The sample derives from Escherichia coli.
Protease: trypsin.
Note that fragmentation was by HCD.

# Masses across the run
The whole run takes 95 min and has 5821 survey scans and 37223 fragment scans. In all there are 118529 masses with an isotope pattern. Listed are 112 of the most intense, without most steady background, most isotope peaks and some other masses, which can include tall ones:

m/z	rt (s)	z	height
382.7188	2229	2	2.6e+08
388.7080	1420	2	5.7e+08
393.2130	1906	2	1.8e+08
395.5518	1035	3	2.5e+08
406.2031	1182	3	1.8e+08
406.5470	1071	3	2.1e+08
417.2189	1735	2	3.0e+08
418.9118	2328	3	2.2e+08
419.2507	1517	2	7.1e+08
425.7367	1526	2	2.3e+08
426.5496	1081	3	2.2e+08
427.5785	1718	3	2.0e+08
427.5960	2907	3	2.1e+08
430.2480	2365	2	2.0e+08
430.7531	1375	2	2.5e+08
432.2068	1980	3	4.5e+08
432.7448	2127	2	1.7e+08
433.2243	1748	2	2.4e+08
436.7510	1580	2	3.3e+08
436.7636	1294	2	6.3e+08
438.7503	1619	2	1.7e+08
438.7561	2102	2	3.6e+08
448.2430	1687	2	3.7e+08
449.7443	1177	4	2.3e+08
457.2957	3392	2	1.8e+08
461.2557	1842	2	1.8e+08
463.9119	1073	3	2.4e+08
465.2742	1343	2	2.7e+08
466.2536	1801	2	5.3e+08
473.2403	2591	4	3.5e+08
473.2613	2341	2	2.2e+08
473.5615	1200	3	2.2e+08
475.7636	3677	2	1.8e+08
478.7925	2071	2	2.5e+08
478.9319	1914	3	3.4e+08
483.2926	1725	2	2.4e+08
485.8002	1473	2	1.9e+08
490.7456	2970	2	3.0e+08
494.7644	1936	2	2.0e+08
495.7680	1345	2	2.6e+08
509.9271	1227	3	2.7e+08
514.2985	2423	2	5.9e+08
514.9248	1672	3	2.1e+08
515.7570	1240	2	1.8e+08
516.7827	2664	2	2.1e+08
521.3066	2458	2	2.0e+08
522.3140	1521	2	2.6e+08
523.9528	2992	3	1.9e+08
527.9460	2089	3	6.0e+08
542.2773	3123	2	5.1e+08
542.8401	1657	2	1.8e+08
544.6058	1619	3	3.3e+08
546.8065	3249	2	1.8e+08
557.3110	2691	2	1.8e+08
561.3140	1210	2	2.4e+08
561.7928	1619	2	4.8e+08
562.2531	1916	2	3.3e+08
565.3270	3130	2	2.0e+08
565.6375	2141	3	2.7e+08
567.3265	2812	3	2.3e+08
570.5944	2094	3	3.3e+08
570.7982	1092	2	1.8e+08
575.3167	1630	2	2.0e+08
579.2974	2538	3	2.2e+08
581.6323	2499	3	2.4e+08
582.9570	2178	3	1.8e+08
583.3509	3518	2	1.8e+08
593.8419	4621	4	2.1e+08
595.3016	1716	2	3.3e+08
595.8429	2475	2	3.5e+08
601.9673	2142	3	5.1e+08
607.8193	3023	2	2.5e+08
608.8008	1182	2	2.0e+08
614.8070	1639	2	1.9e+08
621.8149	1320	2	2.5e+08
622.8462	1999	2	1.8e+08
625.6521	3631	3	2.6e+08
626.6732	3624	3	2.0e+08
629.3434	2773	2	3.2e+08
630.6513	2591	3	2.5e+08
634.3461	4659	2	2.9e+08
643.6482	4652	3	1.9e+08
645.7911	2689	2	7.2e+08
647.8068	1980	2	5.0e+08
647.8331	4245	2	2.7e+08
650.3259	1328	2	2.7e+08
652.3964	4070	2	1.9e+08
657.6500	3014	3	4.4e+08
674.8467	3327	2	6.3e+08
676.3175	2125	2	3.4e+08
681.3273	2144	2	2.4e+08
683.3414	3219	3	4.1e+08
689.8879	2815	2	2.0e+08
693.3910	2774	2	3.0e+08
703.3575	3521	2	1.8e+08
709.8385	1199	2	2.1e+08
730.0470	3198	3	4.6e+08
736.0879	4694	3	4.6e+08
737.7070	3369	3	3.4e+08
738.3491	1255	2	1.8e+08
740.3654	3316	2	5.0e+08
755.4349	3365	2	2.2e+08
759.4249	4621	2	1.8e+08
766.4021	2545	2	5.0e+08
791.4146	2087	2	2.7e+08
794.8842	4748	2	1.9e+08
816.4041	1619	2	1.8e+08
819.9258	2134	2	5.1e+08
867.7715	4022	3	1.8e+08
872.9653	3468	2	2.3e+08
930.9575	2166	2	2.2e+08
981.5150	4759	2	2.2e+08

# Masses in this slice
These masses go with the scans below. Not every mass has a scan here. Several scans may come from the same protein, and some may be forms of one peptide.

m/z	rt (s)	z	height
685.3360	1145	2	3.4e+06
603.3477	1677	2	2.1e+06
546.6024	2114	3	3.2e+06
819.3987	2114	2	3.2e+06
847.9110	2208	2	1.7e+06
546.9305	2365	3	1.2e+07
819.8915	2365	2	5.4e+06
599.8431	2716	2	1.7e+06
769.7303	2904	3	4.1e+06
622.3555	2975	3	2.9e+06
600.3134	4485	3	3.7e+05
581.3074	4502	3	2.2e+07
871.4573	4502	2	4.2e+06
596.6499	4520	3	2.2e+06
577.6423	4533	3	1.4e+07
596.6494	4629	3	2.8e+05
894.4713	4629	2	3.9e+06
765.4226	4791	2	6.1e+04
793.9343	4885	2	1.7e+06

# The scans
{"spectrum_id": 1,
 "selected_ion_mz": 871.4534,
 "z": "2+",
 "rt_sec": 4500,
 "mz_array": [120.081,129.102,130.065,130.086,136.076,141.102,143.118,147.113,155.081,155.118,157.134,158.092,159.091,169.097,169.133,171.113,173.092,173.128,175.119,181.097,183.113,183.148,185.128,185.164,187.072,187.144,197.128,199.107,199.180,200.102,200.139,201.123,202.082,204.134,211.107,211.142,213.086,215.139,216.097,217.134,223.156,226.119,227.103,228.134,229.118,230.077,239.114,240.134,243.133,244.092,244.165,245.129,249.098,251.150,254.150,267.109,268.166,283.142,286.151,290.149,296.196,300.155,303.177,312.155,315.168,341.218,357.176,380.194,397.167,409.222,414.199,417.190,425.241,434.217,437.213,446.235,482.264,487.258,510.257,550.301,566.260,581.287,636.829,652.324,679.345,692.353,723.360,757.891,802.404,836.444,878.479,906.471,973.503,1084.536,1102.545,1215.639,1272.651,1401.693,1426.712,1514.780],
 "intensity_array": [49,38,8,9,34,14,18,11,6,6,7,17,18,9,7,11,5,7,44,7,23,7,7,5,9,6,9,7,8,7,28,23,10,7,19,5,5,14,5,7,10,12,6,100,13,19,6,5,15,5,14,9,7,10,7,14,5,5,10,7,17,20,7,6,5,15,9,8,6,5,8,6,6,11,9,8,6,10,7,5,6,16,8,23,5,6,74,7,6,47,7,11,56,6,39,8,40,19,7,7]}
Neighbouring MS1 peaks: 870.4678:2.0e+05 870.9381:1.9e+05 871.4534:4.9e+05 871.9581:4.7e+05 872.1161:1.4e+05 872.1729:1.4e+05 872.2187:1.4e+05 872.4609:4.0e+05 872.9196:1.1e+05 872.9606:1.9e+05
Interpretation: LNLEGLEHIAAFMQR (confidence 0.99)
Protein: Glutathione S-transferase GstA (gstA, P0A9D3)
Labelled peaks: 175.119 y1, 303.177 y2, 434.217 y3, 581.287 y4, 652.324 y5, 723.360 y6, 836.444 y7, 973.503 y8, 487.258 y8(2+), 1102.545 y9, 1215.639 y10, 1272.651 y11, 636.829 y11(2+), 1401.693 y12, 1514.780 y13, 757.891 y13(2+), 228.134 b2, 341.218 b3, 906.471 b8, 158.092 y1-NH3, 286.151 y2-NH3, 417.190 y3-NH3, 1084.536 y9-H2O, 211.107 b2-NH3, 510.257 b5-NH3, 200.139 a2, 878.479 a8, 143.118 internal-GL-CO, 157.134 internal-IA-CO, 171.113 internal-GL, 185.128 internal-IA, 187.072 internal-EG, 215.139 internal-LE-CO, 223.156 internal-HI-CO, 239.114 internal-EH-CO, 243.133 internal-LE, 249.098 internal-EH-H2O, 251.150 internal-HI, 267.109 internal-EH, 290.149 internal-AAF, 300.155 internal-LEG, 357.176 internal-NLE, 380.194 internal-LEH, 414.199 internal-NLEG, 437.213 internal-GLEH, 120.081 imm F

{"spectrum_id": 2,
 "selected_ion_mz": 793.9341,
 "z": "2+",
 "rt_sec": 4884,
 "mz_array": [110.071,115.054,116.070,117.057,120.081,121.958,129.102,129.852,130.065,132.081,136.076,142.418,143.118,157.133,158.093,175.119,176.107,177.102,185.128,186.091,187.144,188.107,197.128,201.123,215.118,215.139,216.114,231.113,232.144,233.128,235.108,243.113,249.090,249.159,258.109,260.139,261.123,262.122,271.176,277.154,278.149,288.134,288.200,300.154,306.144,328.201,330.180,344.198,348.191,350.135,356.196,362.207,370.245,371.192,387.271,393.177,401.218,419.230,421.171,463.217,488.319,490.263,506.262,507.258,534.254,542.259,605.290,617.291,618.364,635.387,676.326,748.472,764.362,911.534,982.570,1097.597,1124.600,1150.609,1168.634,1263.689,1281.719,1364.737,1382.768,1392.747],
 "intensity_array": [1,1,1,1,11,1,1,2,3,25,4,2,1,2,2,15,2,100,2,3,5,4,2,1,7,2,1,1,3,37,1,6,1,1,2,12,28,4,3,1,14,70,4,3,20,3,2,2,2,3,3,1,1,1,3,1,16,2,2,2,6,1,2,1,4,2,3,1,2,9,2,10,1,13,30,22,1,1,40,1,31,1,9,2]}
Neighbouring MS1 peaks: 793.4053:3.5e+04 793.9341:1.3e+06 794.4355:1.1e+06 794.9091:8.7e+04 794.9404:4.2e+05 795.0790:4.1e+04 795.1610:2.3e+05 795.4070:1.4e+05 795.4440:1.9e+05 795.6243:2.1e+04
Interpretation: [Carbamidomethyl]-FTIADAYLFTVLR (confidence 0.85)
Protein: Glutathione S-transferase GstA (gstA, P0A9D3)
Labelled peaks: 175.119 y1, 288.200 y2, 387.271 y3, 488.319 y4, 635.387 y5, 748.472 y6, 911.534 y7, 982.570 y8, 1097.597 y9, 1168.634 y10, 1281.719 y11, 1382.768 y12, 306.144 b2, 419.230 b3, 490.263 b4, 605.290 b5, 676.326 b6, 158.093 y1-NH3, 271.176 y2-NH3, 370.245 y3-NH3, 618.364 y5-NH3, 288.134 b2-H2O, 401.218 b3-H2O, 177.102 a1, 278.149 a2, 157.133 internal-IA-CO, 185.128 internal-IA, 187.144 internal-TI-CO, 197.128 internal-TI-H2O, 201.123 internal-TV, 215.139 internal-TI, 235.108 internal-AY, 249.159 internal-YL-CO, 258.109 internal-ADA, 277.154 internal-YL, 300.154 internal-IAD, 344.198 internal-LFT-H2O, 348.191 internal-AYL, 350.135 internal-DAY, 362.207 internal-LFT, 371.192 internal-IADA, 421.171 internal-ADAY, 463.217 internal-DAYL, 120.081 imm F, 136.076 imm Y

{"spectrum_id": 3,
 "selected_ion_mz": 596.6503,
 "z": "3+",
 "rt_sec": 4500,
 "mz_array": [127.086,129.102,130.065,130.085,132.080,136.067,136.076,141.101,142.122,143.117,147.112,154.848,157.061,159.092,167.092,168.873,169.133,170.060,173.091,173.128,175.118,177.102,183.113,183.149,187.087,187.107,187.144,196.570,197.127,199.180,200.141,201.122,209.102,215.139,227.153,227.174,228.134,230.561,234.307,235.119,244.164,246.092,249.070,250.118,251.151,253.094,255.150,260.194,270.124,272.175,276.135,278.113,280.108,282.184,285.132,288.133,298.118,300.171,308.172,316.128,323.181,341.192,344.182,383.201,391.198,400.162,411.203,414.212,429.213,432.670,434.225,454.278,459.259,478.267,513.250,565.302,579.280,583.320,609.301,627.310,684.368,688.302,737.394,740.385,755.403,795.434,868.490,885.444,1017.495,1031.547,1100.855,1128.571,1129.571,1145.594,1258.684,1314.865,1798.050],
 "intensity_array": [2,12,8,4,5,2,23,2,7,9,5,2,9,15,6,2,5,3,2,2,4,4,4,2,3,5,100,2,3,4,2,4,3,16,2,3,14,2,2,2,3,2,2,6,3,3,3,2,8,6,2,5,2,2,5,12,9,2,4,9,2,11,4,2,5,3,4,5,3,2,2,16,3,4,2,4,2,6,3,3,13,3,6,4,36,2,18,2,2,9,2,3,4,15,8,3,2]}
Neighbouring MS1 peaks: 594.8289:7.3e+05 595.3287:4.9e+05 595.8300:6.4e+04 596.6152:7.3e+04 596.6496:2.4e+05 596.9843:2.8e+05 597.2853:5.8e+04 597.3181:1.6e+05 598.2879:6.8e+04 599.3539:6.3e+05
Interpretation: TIEWLNYIATELH[Carbamidomethyl]K (confidence 0.90)
Protein: Glutathione S-transferase GstA (gstA, P0A9D3)
Labelled peaks: 147.112 y1, 341.192 y2, 454.278 y3, 583.320 y4, 684.368 y5, 755.403 y6, 868.490 y7, 1031.547 y8, 1145.594 y9, 1258.684 y10, 215.139 b2, 344.182 b3, 129.102 y1-H2O, 130.085 y1-NH3, 323.181 y2-H2O, 565.302 y4-H2O, 737.394 y6-H2O, 1128.571 y9-NH3, 197.127 b2-H2O, 187.144 a2, 173.091 internal-AT, 200.141 internal-LN-CO, 228.134 internal-LN, 250.118 internal-NY-CO, 272.175 internal-WL-CO, 278.113 internal-NY, 288.133 internal-EW-CO, 298.118 internal-EW-H2O, 300.171 internal-WL, 308.172 internal-LH[Carbamidomethyl], 316.128 internal-EW, 391.198 internal-LNY, 411.203 internal-IEW-H2O, 414.212 internal-WLN, 429.213 internal-IEW, 136.076 imm Y, 159.092 imm W, 1129.571 y9-NH3 M+1

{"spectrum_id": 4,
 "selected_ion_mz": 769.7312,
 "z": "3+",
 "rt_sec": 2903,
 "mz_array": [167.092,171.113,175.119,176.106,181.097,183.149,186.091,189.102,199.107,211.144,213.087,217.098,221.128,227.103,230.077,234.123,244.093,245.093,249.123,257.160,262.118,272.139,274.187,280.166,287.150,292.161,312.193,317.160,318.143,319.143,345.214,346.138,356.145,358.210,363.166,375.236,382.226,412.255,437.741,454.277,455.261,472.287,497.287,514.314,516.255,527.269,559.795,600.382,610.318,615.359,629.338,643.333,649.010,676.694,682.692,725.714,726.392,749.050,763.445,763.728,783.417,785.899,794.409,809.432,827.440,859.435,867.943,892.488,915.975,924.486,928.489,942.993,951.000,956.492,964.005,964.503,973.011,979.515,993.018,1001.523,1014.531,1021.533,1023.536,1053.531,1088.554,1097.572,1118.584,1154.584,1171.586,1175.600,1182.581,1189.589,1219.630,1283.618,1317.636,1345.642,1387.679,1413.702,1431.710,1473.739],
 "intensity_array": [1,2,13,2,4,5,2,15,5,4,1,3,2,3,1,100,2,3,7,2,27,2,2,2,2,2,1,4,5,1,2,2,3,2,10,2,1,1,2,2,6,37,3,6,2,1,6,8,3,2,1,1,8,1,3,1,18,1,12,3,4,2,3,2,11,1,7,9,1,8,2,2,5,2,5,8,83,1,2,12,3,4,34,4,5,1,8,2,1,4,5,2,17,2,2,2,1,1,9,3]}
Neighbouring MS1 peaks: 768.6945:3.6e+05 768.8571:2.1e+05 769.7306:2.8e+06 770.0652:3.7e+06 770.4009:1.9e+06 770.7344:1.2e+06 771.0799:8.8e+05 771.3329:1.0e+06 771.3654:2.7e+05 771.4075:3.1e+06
Interpretation: [Carbamidomethyl]-GFTPLFRPDTPEEYKPTVR (confidence 0.75)
Protein: Glutathione S-transferase GstA (gstA, P0A9D3), if the peptide is right
Labelled peaks: 175.119 y1, 274.187 y2, 375.236 y3, 472.287 y4, 600.382 y5, 763.445 y6, 382.226 y6(2+), 892.488 y7, 1021.533 y8, 1118.584 y9, 559.795 y9(2+), 1219.630 y10, 610.318 y10(2+), 1431.710 y12, 794.409 y13(2+), 867.943 y14(2+), 924.486 y15(2+), 973.011 y16(2+), 649.010 y16(3+), 1023.536 y17(2+), 682.692 y17(3+), 262.118 b2, 363.166 b3, 1088.554 b9, 1189.589 b10, 257.160 y2-NH3, 358.210 y3-NH3, 454.277 y4-H2O, 455.261 y4-NH3, 437.741 y7-H2O(2+), 1317.636 y11-NH3, 1413.702 y12-H2O, 785.899 y13-NH3(2+), 915.975 y15-NH3(2+), 964.005 y16-H2O(2+), 964.503 y16-NH3(2+), 1014.531 y17-H2O(2+), 956.492 b8-NH3, 1171.586 b10-H2O, 234.123 a2, 763.728 precursor-H2O(3+), 171.113 internal-TP-CO, 181.097 internal-TP-H2O, 183.149 internal-PL-CO, 199.107 internal-TP, 211.144 internal-PL, 213.087 internal-PD, 221.128 internal-FT-CO, 227.103 internal-PE, 249.123 internal-FT, 312.193 internal-TPL, 356.145 internal-PEE, 514.314 internal-PLFR, 516.255 internal-FRPD, 726.392 internal-PLFRPD

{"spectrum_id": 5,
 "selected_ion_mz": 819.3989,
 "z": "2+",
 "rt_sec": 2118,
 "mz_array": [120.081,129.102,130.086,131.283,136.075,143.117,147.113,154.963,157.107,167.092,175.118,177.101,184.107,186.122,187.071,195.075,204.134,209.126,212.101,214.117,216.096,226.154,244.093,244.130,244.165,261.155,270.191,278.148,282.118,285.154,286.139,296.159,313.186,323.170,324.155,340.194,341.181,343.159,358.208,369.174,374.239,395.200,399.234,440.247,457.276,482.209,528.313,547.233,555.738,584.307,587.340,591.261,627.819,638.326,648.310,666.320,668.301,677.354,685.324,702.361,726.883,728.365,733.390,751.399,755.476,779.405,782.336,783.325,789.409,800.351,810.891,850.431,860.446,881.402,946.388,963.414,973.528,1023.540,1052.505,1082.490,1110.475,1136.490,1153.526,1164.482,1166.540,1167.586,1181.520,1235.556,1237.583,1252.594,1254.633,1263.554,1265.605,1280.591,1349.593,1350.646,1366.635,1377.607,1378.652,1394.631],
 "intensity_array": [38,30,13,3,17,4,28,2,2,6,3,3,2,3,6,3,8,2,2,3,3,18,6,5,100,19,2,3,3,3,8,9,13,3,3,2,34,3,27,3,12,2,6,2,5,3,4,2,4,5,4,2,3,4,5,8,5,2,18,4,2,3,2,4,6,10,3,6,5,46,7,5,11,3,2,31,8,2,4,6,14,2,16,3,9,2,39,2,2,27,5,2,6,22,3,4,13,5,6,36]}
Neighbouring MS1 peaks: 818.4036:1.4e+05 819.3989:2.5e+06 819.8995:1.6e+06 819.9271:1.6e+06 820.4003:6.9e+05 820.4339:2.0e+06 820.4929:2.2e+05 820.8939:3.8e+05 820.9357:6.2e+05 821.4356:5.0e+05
Interpretation: RLENGDDYFAVNPK (confidence 0.99)
Protein: Glutathione S-transferase GstA (gstA, P0A9D3)
Labelled peaks: 147.113 y1, 244.165 y2, 358.208 y3, 457.276 y4, 528.313 y5, 270.191 b2, 399.234 b3, 685.324 b6, 800.351 b7, 963.414 b8, 482.209 b8(2+), 1110.475 b9, 1181.520 b10, 591.261 b10(2+), 1280.591 b11, 1394.631 b12, 129.102 y1-H2O, 130.086 y1-NH3, 226.154 y2-H2O, 341.181 y3-NH3, 440.247 y4-NH3, 668.301 b6-NH3, 782.336 b7-H2O, 783.325 b7-NH3, 946.388 b8-NH3, 547.233 b9-NH3(2+), 1164.482 b10-NH3, 1263.554 b11-NH3, 1377.607 b12-NH3, 1082.490 a9, 1153.526 a10, 1252.594 a11, 1366.635 a12, 810.891 precursor-NH3(2+), 184.107 internal-NP-CO, 186.122 internal-VN-CO, 212.101 internal-NP, 214.117 internal-VN, 216.096 internal-EN-CO, 244.093 internal-EN, 285.154 internal-AVN, 120.081 imm F, 136.075 imm Y

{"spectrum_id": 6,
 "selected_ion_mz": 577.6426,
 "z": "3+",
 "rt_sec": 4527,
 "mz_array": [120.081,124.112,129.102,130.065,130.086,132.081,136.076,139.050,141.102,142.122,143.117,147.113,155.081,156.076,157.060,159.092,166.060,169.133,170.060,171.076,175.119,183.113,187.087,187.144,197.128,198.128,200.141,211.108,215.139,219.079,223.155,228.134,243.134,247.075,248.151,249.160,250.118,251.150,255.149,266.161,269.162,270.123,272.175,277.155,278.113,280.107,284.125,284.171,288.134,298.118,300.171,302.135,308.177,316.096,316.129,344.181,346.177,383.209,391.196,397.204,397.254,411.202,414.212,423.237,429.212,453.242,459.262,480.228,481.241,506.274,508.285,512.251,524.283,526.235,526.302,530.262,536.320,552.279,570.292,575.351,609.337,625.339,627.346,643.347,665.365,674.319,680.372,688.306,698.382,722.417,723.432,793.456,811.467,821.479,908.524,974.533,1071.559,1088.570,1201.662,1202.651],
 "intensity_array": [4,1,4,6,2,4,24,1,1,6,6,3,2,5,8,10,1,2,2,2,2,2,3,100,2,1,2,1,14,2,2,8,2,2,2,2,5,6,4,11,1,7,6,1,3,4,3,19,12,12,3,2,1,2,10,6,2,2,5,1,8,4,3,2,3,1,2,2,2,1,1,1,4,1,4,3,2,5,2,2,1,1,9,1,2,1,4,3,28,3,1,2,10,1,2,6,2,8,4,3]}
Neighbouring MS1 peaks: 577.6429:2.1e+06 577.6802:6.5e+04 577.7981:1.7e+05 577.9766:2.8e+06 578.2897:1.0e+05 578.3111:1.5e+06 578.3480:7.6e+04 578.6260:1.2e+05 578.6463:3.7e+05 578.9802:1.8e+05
Relative to scan 3, the neutral mass is about 57.02 Da lighter. Shared peaks include scan 3's b2, b3 and y1. Moved by the same mass: scan 3's y2 to 284.171, y3 to 397.254, y4 to 526.302, y5 to 627.346, y6 to 698.382.
Interpretation: TIEWLNYIATELHK (confidence 0.99)
Protein: Glutathione S-transferase GstA (gstA, P0A9D3)
Labelled peaks: 147.113 y1, 284.171 y2, 397.254 y3, 526.302 y4, 627.346 y5, 698.382 y6, 811.467 y7, 974.533 y8, 1088.570 y9, 1201.662 y10, 215.139 b2, 344.181 b3, 530.262 b4, 643.347 b5, 129.102 y1-H2O, 130.086 y1-NH3, 266.161 y2-H2O, 508.285 y4-H2O, 609.337 y5-H2O, 680.372 y6-H2O, 793.456 y7-H2O, 1071.559 y9-NH3, 197.128 b2-H2O, 512.251 b4-H2O, 625.339 b5-H2O, 187.144 a2, 200.141 internal-LN-CO, 223.155 internal-LH-CO, 228.134 internal-LN, 243.134 internal-IE, 249.160 internal-YI-CO, 250.118 internal-NY-CO, 251.150 internal-LH, 272.175 internal-WL-CO, 277.155 internal-YI, 278.113 internal-NY, 284.125 internal-ATE-H2O, 288.134 internal-EW-CO, 298.118 internal-EW-H2O, 300.171 internal-WL, 302.135 internal-ATE, 316.129 internal-EW, 391.196 internal-LNY, 411.202 internal-IEW-H2O, 414.212 internal-WLN, 429.212 internal-IEW, 481.241 internal-TELH, 136.076 imm Y, 159.092 imm W

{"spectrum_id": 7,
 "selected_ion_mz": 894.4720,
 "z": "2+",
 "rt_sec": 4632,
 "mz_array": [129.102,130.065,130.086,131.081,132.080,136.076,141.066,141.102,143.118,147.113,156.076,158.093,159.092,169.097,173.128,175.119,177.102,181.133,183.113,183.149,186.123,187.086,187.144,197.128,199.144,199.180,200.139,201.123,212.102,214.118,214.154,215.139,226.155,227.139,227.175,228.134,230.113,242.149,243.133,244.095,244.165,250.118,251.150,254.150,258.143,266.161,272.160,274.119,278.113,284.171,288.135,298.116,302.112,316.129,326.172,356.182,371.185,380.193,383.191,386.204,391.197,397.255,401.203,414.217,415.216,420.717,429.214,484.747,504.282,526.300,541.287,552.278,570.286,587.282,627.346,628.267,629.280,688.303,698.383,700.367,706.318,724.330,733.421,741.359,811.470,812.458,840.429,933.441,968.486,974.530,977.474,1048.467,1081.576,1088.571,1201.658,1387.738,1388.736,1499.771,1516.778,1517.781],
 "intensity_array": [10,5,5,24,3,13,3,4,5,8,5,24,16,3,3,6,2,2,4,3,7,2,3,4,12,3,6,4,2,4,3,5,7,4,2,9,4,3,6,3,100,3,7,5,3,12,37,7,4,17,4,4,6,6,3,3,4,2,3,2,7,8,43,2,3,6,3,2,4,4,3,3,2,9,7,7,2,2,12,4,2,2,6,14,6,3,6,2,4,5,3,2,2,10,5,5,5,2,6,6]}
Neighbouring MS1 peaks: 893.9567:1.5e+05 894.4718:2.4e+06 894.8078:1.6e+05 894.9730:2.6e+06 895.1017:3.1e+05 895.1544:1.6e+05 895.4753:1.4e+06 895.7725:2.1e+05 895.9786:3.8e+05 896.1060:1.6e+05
Against scan 6, the neutral mass is about 57.02 Da heavier. Recurring here: that scan's y3, y4, y5, y6, y7, y8, y9 and y10. Shifted by that mass: scan 6's b2 to 272.160, b3 to 401.203, b4 to 587.282, b5 to 700.367.
Interpretation: [Carbamidomethyl]-TIEWLNYIATELHK (confidence 0.75)
Protein: Glutathione S-transferase GstA (gstA, P0A9D3), if the peptide is right
Labelled peaks: 147.113 y1, 284.171 y2, 397.255 y3, 526.300 y4, 627.346 y5, 698.383 y6, 811.470 y7, 974.530 y8, 1088.571 y9, 1201.658 y10, 1387.738 y11, 1516.778 y12, 272.160 b2, 401.203 b3, 587.282 b4, 700.367 b5, 977.474 b7, 129.102 y1-H2O, 130.086 y1-NH3, 266.161 y2-H2O, 254.150 b2-H2O, 383.191 b3-H2O, 131.081 a1, 244.165 a2, 200.139 internal-LN-CO, 215.139 internal-IE-CO, 228.134 internal-LN, 243.133 internal-IE, 250.118 internal-NY-CO, 251.150 internal-LH, 278.113 internal-NY, 288.135 internal-EW-CO, 298.116 internal-EW-H2O, 316.129 internal-EW, 380.193 internal-ELH, 391.197 internal-LNY, 414.217 internal-WLN, 415.216 internal-IATE, 429.214 internal-IEW, 504.282 internal-LNYI, 136.076 imm Y, 159.092 imm W, 1388.736 y11 M+1, 1517.781 y12 M+1

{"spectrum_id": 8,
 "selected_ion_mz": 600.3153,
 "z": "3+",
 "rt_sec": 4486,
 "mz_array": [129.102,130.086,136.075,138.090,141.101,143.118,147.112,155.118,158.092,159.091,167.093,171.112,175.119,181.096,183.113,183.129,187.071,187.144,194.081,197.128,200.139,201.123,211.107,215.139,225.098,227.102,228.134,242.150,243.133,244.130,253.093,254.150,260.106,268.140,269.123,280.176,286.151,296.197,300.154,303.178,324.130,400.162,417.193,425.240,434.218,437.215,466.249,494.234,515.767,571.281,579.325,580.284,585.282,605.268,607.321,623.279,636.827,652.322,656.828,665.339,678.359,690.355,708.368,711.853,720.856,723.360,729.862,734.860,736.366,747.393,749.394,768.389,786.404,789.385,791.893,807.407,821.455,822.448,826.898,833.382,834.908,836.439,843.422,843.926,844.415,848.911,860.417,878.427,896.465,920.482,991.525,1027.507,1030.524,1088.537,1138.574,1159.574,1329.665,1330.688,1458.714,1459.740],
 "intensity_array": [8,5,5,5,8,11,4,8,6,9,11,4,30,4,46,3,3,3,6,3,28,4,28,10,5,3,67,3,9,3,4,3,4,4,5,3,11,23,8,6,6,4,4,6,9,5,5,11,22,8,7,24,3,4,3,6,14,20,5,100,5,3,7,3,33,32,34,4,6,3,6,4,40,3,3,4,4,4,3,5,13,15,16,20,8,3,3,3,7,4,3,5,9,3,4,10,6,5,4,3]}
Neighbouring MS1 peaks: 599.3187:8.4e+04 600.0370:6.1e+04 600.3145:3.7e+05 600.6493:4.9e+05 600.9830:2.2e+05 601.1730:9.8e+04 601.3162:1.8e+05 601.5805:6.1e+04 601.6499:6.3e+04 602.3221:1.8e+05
Compared with scan 1, the neutral mass is about 57.03 Da heavier. Shared peaks include scan 1's b2, y1, y2, y3, y5, y6 and y7. Shifted by that mass, divided by the ion's charge: scan 1's y8 to 1030.524, y8(2+) to 515.767, y9 to 1159.574, y11 to 1329.665, y11(2+) to 665.339.
Interpretation: LNLEGLEH[Carbamidomethyl]IAAFMQR (confidence 0.90)
Protein: Glutathione S-transferase GstA (gstA, P0A9D3)
Labelled peaks: 175.119 y1, 303.178 y2, 434.218 y3, 652.322 y5, 723.360 y6, 836.439 y7, 1030.524 y8, 515.767 y8(2+), 1159.574 y9, 580.284 y9(2+), 636.827 y10(2+), 1329.665 y11, 665.339 y11(2+), 1458.714 y12, 729.862 y12(2+), 786.404 y13(2+), 843.422 y14(2+), 228.134 b2, 158.092 y1-NH3, 286.151 y2-NH3, 417.193 y3-NH3, 571.281 y9-H2O(2+), 656.828 y11-NH3(2+), 720.856 y12-H2O(2+), 834.908 y14-NH3(2+), 211.107 b2-NH3, 200.139 a2, 143.118 internal-GL-CO, 171.112 internal-GL, 187.071 internal-EG, 215.139 internal-LE-CO, 243.133 internal-LE, 260.106 internal-MQ, 300.154 internal-LEG, 324.130 internal-EH[Carbamidomethyl], 437.215 internal-LEH[Carbamidomethyl], 494.234 internal-GLEH[Carbamidomethyl], 843.926 y14(2+) M+1

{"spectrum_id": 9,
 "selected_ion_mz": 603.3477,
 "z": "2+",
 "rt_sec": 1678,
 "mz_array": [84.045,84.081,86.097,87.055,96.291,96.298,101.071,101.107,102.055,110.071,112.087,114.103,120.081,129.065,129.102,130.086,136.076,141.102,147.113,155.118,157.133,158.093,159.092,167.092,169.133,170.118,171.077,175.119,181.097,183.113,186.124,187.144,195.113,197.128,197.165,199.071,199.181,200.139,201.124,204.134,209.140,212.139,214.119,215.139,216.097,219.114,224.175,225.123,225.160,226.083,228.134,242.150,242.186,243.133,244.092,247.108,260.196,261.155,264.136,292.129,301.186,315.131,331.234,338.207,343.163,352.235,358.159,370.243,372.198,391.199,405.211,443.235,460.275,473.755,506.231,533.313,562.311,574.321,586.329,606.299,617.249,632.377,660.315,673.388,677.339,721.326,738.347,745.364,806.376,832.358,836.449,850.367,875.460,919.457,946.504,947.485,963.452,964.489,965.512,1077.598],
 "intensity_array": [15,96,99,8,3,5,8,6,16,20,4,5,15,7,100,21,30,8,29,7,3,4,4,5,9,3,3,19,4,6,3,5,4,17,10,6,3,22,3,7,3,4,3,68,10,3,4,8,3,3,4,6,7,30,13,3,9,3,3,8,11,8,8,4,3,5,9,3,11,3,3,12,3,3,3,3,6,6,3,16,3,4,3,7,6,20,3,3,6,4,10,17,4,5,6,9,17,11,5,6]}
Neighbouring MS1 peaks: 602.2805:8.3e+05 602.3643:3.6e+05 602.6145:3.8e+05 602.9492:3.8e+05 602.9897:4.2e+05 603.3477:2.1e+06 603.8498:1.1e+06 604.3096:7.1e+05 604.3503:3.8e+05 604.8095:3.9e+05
Interpretation: KLQYVNEALK (confidence 0.99)
Protein: Glutathione S-transferase GstA (gstA, P0A9D3)
Labelled peaks: 147.113 y1, 260.196 y2, 331.234 y3, 460.275 y4, 574.321 y5, 673.388 y6, 836.449 y7, 1077.598 y9, 242.186 b2, 370.243 b3, 533.313 b4, 632.377 b5, 875.460 b7, 946.504 b8, 473.755 b8(2+), 129.102 y1-H2O, 130.086 y1-NH3, 947.485 y8-NH3, 224.175 b2-H2O, 225.160 b2-NH3, 352.235 b3-H2O, 101.107 a1, 315.131 internal-NEA, 343.163 internal-VNE, 391.199 internal-QYV, 405.211 internal-LQY, 84.045 imm E-H2O, 84.081 imm K-NH3, 86.097 imm L/I, 87.055 imm N, 101.071 imm Q, 102.055 imm E, 136.076 imm Y

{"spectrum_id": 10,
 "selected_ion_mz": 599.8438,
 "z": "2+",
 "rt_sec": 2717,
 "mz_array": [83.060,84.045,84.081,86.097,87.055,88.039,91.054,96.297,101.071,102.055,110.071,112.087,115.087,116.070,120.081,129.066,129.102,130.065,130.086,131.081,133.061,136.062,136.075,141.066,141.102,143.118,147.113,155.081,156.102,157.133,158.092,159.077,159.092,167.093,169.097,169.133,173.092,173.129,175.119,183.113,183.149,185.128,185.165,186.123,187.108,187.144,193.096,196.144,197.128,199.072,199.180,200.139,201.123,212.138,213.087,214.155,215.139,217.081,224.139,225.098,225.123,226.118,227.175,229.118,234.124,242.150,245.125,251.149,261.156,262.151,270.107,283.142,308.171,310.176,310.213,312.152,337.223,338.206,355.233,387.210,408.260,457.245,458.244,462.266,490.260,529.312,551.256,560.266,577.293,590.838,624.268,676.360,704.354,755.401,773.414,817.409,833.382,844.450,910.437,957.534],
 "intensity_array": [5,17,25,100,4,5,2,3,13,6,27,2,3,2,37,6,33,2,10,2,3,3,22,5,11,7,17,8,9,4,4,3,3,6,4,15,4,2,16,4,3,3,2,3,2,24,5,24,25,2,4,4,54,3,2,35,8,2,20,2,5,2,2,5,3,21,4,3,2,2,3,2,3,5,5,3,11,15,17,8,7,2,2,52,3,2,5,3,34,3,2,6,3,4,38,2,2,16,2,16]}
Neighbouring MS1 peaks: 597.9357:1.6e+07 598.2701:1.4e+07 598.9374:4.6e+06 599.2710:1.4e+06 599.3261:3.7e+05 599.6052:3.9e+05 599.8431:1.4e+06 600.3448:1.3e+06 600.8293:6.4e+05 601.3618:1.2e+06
Interpretation: QLLAPVN[Deamidated]SISR (confidence 0.99)
Protein: Glutathione S-transferase GstA (gstA, P0A9D3)
Labelled peaks: 175.119 y1, 262.151 y2, 462.266 y4, 577.293 y5, 676.360 y6, 773.414 y7, 387.210 y7(2+), 844.450 y8, 957.534 y9, 242.150 b2, 355.233 b3, 158.092 y1-NH3, 245.125 y2-NH3, 560.266 y5-NH3, 755.401 y7-H2O, 224.139 b2-H2O, 225.123 b2-NH3, 337.223 b3-H2O, 338.206 b3-NH3, 408.260 b4-H2O, 101.071 a1, 214.155 a2, 590.838 precursor-H2O(2+), 141.102 internal-AP-CO, 157.133 internal-LA-CO, 169.097 internal-AP, 169.133 internal-PV-CO, 173.129 internal-SI-CO, 183.113 internal-SI-H2O, 185.128 internal-LA, 197.128 internal-PV, 199.180 internal-LL-CO, 201.123 internal-SI, 227.175 internal-LL, 312.152 internal-PVN[Deamidated], 84.045 imm Q-NH3, 86.097 imm L/I, 112.087 imm R-NH3

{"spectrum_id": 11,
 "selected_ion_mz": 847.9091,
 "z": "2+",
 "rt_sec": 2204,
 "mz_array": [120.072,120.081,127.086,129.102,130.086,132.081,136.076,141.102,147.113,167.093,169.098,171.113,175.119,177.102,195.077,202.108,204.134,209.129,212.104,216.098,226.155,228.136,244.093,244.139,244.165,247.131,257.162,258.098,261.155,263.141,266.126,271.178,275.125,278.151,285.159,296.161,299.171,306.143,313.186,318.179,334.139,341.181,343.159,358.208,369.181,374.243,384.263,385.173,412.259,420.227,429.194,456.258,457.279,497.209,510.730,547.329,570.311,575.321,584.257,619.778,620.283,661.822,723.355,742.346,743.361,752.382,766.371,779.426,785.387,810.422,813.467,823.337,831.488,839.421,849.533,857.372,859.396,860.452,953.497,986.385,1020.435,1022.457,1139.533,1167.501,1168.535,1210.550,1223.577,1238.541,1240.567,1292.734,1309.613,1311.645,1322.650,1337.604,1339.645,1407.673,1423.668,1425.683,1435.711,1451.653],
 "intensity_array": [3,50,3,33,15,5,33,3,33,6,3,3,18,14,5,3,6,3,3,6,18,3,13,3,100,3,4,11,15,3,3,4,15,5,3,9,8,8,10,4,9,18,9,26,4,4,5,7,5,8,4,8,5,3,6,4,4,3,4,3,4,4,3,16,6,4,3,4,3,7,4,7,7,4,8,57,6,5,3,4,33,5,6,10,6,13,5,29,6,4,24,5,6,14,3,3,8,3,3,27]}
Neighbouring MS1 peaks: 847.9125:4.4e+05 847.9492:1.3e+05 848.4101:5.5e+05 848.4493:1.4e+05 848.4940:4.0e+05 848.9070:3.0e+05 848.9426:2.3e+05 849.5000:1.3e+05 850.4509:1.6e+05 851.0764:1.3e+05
Interpretation: [Carbamidomethyl]-RLENGDDYFAVNPK (confidence 0.45); alternatively RLE[Carbamidomethyl]NGDDYFAVNPK (confidence 0.15)
The site of the modification is ambiguous.
Protein: Glutathione S-transferase GstA (gstA, P0A9D3), if the peptide is right
Labelled peaks (top candidate): 147.113 y1, 244.165 y2, 358.208 y3, 457.279 y4, 620.283 y11(2+), 456.258 b3, 742.346 b6, 857.372 b7, 429.194 b7(2+), 1020.435 b8, 510.730 b8(2+), 1167.501 b9, 584.257 b9(2+), 1238.541 b10, 619.778 b10(2+), 1337.604 b11, 1451.653 b12, 129.102 y1-H2O, 130.086 y1-NH3, 226.155 y2-H2O, 341.181 y3-NH3, 1210.550 a10, 1309.613 a11, 171.113 internal-AV, 212.104 internal-NP, 216.098 internal-EN-CO, 244.093 internal-EN, 318.179 internal-FAV, 120.081 imm F, 136.076 imm Y

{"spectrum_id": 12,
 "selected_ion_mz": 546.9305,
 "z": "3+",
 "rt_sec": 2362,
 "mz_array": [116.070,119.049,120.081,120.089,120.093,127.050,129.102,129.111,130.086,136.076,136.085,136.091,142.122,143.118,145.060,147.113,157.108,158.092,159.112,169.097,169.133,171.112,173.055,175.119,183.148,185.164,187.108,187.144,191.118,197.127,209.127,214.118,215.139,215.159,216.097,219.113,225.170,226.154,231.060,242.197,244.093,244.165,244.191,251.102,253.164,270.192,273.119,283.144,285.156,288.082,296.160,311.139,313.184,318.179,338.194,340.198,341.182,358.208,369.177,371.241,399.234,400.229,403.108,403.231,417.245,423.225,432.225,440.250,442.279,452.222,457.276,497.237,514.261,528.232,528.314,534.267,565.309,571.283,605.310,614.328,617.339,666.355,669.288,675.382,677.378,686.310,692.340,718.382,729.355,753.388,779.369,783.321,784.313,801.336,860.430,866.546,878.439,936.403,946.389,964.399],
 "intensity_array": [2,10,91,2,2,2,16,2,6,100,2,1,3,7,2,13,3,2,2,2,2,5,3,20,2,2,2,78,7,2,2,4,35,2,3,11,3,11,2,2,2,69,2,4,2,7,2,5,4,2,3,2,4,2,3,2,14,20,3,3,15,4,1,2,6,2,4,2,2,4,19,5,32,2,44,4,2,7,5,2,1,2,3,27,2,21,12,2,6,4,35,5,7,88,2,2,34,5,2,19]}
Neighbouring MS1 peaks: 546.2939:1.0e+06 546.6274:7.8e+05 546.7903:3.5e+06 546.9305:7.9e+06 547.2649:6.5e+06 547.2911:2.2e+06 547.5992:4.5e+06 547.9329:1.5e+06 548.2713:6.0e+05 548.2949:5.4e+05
Against scan 5, this peptide measures about 0.99 Da heavier. Recurring here: that scan's b2, b3, y1, y2, y3, y4 and y5. Shifted by that mass: scan 5's b6 to 686.310, b7 to 801.336, b8 to 964.399.
Interpretation: RLEN[Deamidated]GDDYFAVNPK (confidence 0.99)
Protein: Glutathione S-transferase GstA (gstA, P0A9D3)
Labelled peaks: 147.113 y1, 244.165 y2, 358.208 y3, 457.276 y4, 528.314 y5, 675.382 y6, 338.194 y6(2+), 270.192 b2, 399.234 b3, 514.261 b4, 571.283 b5, 686.310 b6, 801.336 b7, 964.399 b8, 129.102 y1-H2O, 130.086 y1-NH3, 226.154 y2-H2O, 340.198 y3-H2O, 341.182 y3-NH3, 440.250 y4-NH3, 253.164 b2-NH3, 191.118 b3-H2O(2+), 497.237 b4-NH3, 669.288 b6-NH3, 783.321 b7-H2O, 784.313 b7-NH3, 946.389 b8-H2O, 129.111 a1, 242.197 a2, 371.241 a3, 936.403 a8, 143.118 internal-AV-CO, 145.060 internal-N[Deamidated]G-CO, 171.112 internal-AV, 173.055 internal-N[Deamidated]G, 214.118 internal-VN, 219.113 internal-FA, 231.060 internal-DD, 283.144 internal-YF-CO, 285.156 internal-AVN, 288.082 internal-N[Deamidated]GD, 311.139 internal-YF, 318.179 internal-FAV, 403.108 internal-N[Deamidated]GDD, 432.225 internal-FAVN, 120.081 imm F, 136.076 imm Y

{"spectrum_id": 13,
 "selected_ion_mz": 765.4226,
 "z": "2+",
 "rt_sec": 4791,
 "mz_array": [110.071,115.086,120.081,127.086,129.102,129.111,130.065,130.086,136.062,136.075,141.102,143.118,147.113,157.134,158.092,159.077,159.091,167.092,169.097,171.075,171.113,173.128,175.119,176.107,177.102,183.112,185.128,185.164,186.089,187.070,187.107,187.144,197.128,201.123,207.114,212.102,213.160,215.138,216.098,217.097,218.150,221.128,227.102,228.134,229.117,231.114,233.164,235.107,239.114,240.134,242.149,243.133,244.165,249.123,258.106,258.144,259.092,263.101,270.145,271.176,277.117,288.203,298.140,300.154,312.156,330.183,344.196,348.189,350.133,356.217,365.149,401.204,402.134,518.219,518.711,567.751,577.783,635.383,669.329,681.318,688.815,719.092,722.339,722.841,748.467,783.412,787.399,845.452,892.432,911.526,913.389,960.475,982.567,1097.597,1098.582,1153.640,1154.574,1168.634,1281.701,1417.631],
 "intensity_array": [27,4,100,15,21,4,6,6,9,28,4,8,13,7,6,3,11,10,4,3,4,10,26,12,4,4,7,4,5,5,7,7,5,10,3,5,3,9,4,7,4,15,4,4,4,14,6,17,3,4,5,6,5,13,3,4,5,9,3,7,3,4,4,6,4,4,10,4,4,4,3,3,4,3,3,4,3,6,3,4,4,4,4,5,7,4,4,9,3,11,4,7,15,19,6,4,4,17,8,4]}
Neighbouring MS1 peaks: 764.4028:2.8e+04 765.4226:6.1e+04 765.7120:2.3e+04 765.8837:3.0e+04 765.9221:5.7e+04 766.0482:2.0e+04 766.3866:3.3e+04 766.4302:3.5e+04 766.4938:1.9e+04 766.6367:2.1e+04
Relative to scan 2, the neutral mass is about 57.02 Da lighter. The peaks in common include scan 2's y2, y5, y6, y7, y8, y9, y10 and y11. Moved by the same mass: that scan's b2 to 249.123.
Interpretation: FTIADAYLFTVLR (confidence 0.99)
Protein: Glutathione S-transferase GstA (gstA, P0A9D3)
Labelled peaks: 175.119 y1, 288.203 y2, 635.383 y5, 748.467 y6, 911.526 y7, 982.567 y8, 1097.597 y9, 1168.634 y10, 1281.701 y11, 249.123 b2, 158.092 y1-NH3, 271.176 y2-NH3, 231.114 b2-H2O, 344.196 b3-H2O, 221.128 a2, 258.106 internal-ADA, 300.154 internal-IAD, 348.189 internal-AYL, 350.133 internal-DAY, 401.204 internal-TIAD, 120.081 imm F, 136.075 imm Y

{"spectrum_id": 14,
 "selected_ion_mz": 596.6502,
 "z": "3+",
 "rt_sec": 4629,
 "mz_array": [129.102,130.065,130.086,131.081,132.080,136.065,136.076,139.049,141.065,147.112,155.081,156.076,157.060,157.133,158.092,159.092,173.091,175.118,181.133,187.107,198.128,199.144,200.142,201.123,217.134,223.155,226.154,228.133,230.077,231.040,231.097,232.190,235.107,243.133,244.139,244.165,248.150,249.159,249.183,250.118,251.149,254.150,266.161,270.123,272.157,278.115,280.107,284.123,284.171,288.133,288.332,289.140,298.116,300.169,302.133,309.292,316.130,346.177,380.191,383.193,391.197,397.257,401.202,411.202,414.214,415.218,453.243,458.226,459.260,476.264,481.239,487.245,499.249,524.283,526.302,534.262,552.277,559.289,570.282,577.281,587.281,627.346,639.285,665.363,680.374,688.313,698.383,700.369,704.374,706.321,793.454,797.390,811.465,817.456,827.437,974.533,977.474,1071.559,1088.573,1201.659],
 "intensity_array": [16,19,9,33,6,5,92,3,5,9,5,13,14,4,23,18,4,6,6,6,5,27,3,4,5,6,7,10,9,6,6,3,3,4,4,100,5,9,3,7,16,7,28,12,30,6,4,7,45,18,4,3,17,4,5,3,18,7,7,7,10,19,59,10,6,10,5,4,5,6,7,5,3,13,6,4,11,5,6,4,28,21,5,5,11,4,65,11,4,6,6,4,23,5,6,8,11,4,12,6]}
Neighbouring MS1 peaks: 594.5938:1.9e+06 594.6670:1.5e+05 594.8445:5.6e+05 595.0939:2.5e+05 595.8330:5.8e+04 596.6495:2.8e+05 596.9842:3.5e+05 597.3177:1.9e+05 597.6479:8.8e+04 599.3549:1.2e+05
Against scan 6, this peptide measures about 57.02 Da heavier. The peaks in common include that scan's y3, y4, y5, y6, y7, y8, y9 and y10. Moved by the same mass: scan 6's b2 to 272.157, b3 to 401.202, b4 to 587.281, b5 to 700.369.
Interpretation: [Carbamidomethyl]-TIEWLNYIATELHK (confidence 0.75)
Protein: Glutathione S-transferase GstA (gstA, P0A9D3), if the peptide is right
Labelled peaks: 147.112 y1, 284.171 y2, 397.257 y3, 526.302 y4, 627.346 y5, 698.383 y6, 811.465 y7, 974.533 y8, 1088.573 y9, 1201.659 y10, 272.157 b2, 401.202 b3, 587.281 b4, 700.369 b5, 977.474 b7, 129.102 y1-H2O, 130.086 y1-NH3, 266.161 y2-H2O, 680.374 y6-H2O, 793.454 y7-H2O, 1071.559 y9-NH3, 254.150 b2-H2O, 383.193 b3-H2O, 797.390 b6-NH3, 131.081 a1, 244.165 a2, 559.289 a4, 155.081 internal-AT-H2O, 173.091 internal-AT, 223.155 internal-LH-CO, 228.133 internal-LN, 231.097 internal-TE, 243.133 internal-IE, 250.118 internal-NY-CO, 251.149 internal-LH, 278.115 internal-NY, 284.123 internal-ATE-H2O, 288.133 internal-EW-CO, 298.116 internal-EW-H2O, 300.169 internal-WL, 302.133 internal-ATE, 316.130 internal-EW, 380.191 internal-ELH, 391.197 internal-LNY, 414.214 internal-WLN, 415.218 internal-IATE, 481.239 internal-TELH, 577.281 internal-WLNY, 136.076 imm Y, 159.092 imm W

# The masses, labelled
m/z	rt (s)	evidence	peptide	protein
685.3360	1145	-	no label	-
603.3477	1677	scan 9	KLQYVNEALK	gstA
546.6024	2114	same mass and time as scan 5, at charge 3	RLENGDDYFAVNPK	gstA
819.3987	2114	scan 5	RLENGDDYFAVNPK	gstA
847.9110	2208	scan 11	[Carbamidomethyl]-RLENGDDYFAVNPK (only a guess)	gstA, if the peptide is right
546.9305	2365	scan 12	RLEN[Deamidated]GDDYFAVNPK	gstA
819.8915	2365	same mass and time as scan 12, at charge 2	RLEN[Deamidated]GDDYFAVNPK	gstA
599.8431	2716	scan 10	QLLAPVN[Deamidated]SISR	gstA
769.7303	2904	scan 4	[Carbamidomethyl]-GFTPLFRPDTPEEYKPTVR (uncertain)	gstA, if the peptide is right
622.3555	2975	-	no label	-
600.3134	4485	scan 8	LNLEGLEH[Carbamidomethyl]IAAFMQR	gstA
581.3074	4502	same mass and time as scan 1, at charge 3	LNLEGLEHIAAFMQR	gstA
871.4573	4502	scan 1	LNLEGLEHIAAFMQR	gstA
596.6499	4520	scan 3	TIEWLNYIATELH[Carbamidomethyl]K	gstA
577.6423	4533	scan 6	TIEWLNYIATELHK	gstA
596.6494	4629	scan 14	[Carbamidomethyl]-TIEWLNYIATELHK (uncertain)	gstA, if the peptide is right
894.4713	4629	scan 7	[Carbamidomethyl]-TIEWLNYIATELHK (uncertain)	gstA, if the peptide is right
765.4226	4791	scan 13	FTIADAYLFTVLR	gstA
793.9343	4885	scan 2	[Carbamidomethyl]-FTIADAYLFTVLR	gstA

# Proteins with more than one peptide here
- Scans 1, 2, 3, 5, 6, 8, 9, 10, 12 and 13: 6 peptides of Glutathione S-transferase GstA (gstA, P0A9D3). These scans cover residues 36-49, 81-91, 94-107, 132-141, 151-163 and 170-184 of its 201 residues. Scans 4, 7, 11 and 14 may belong here too.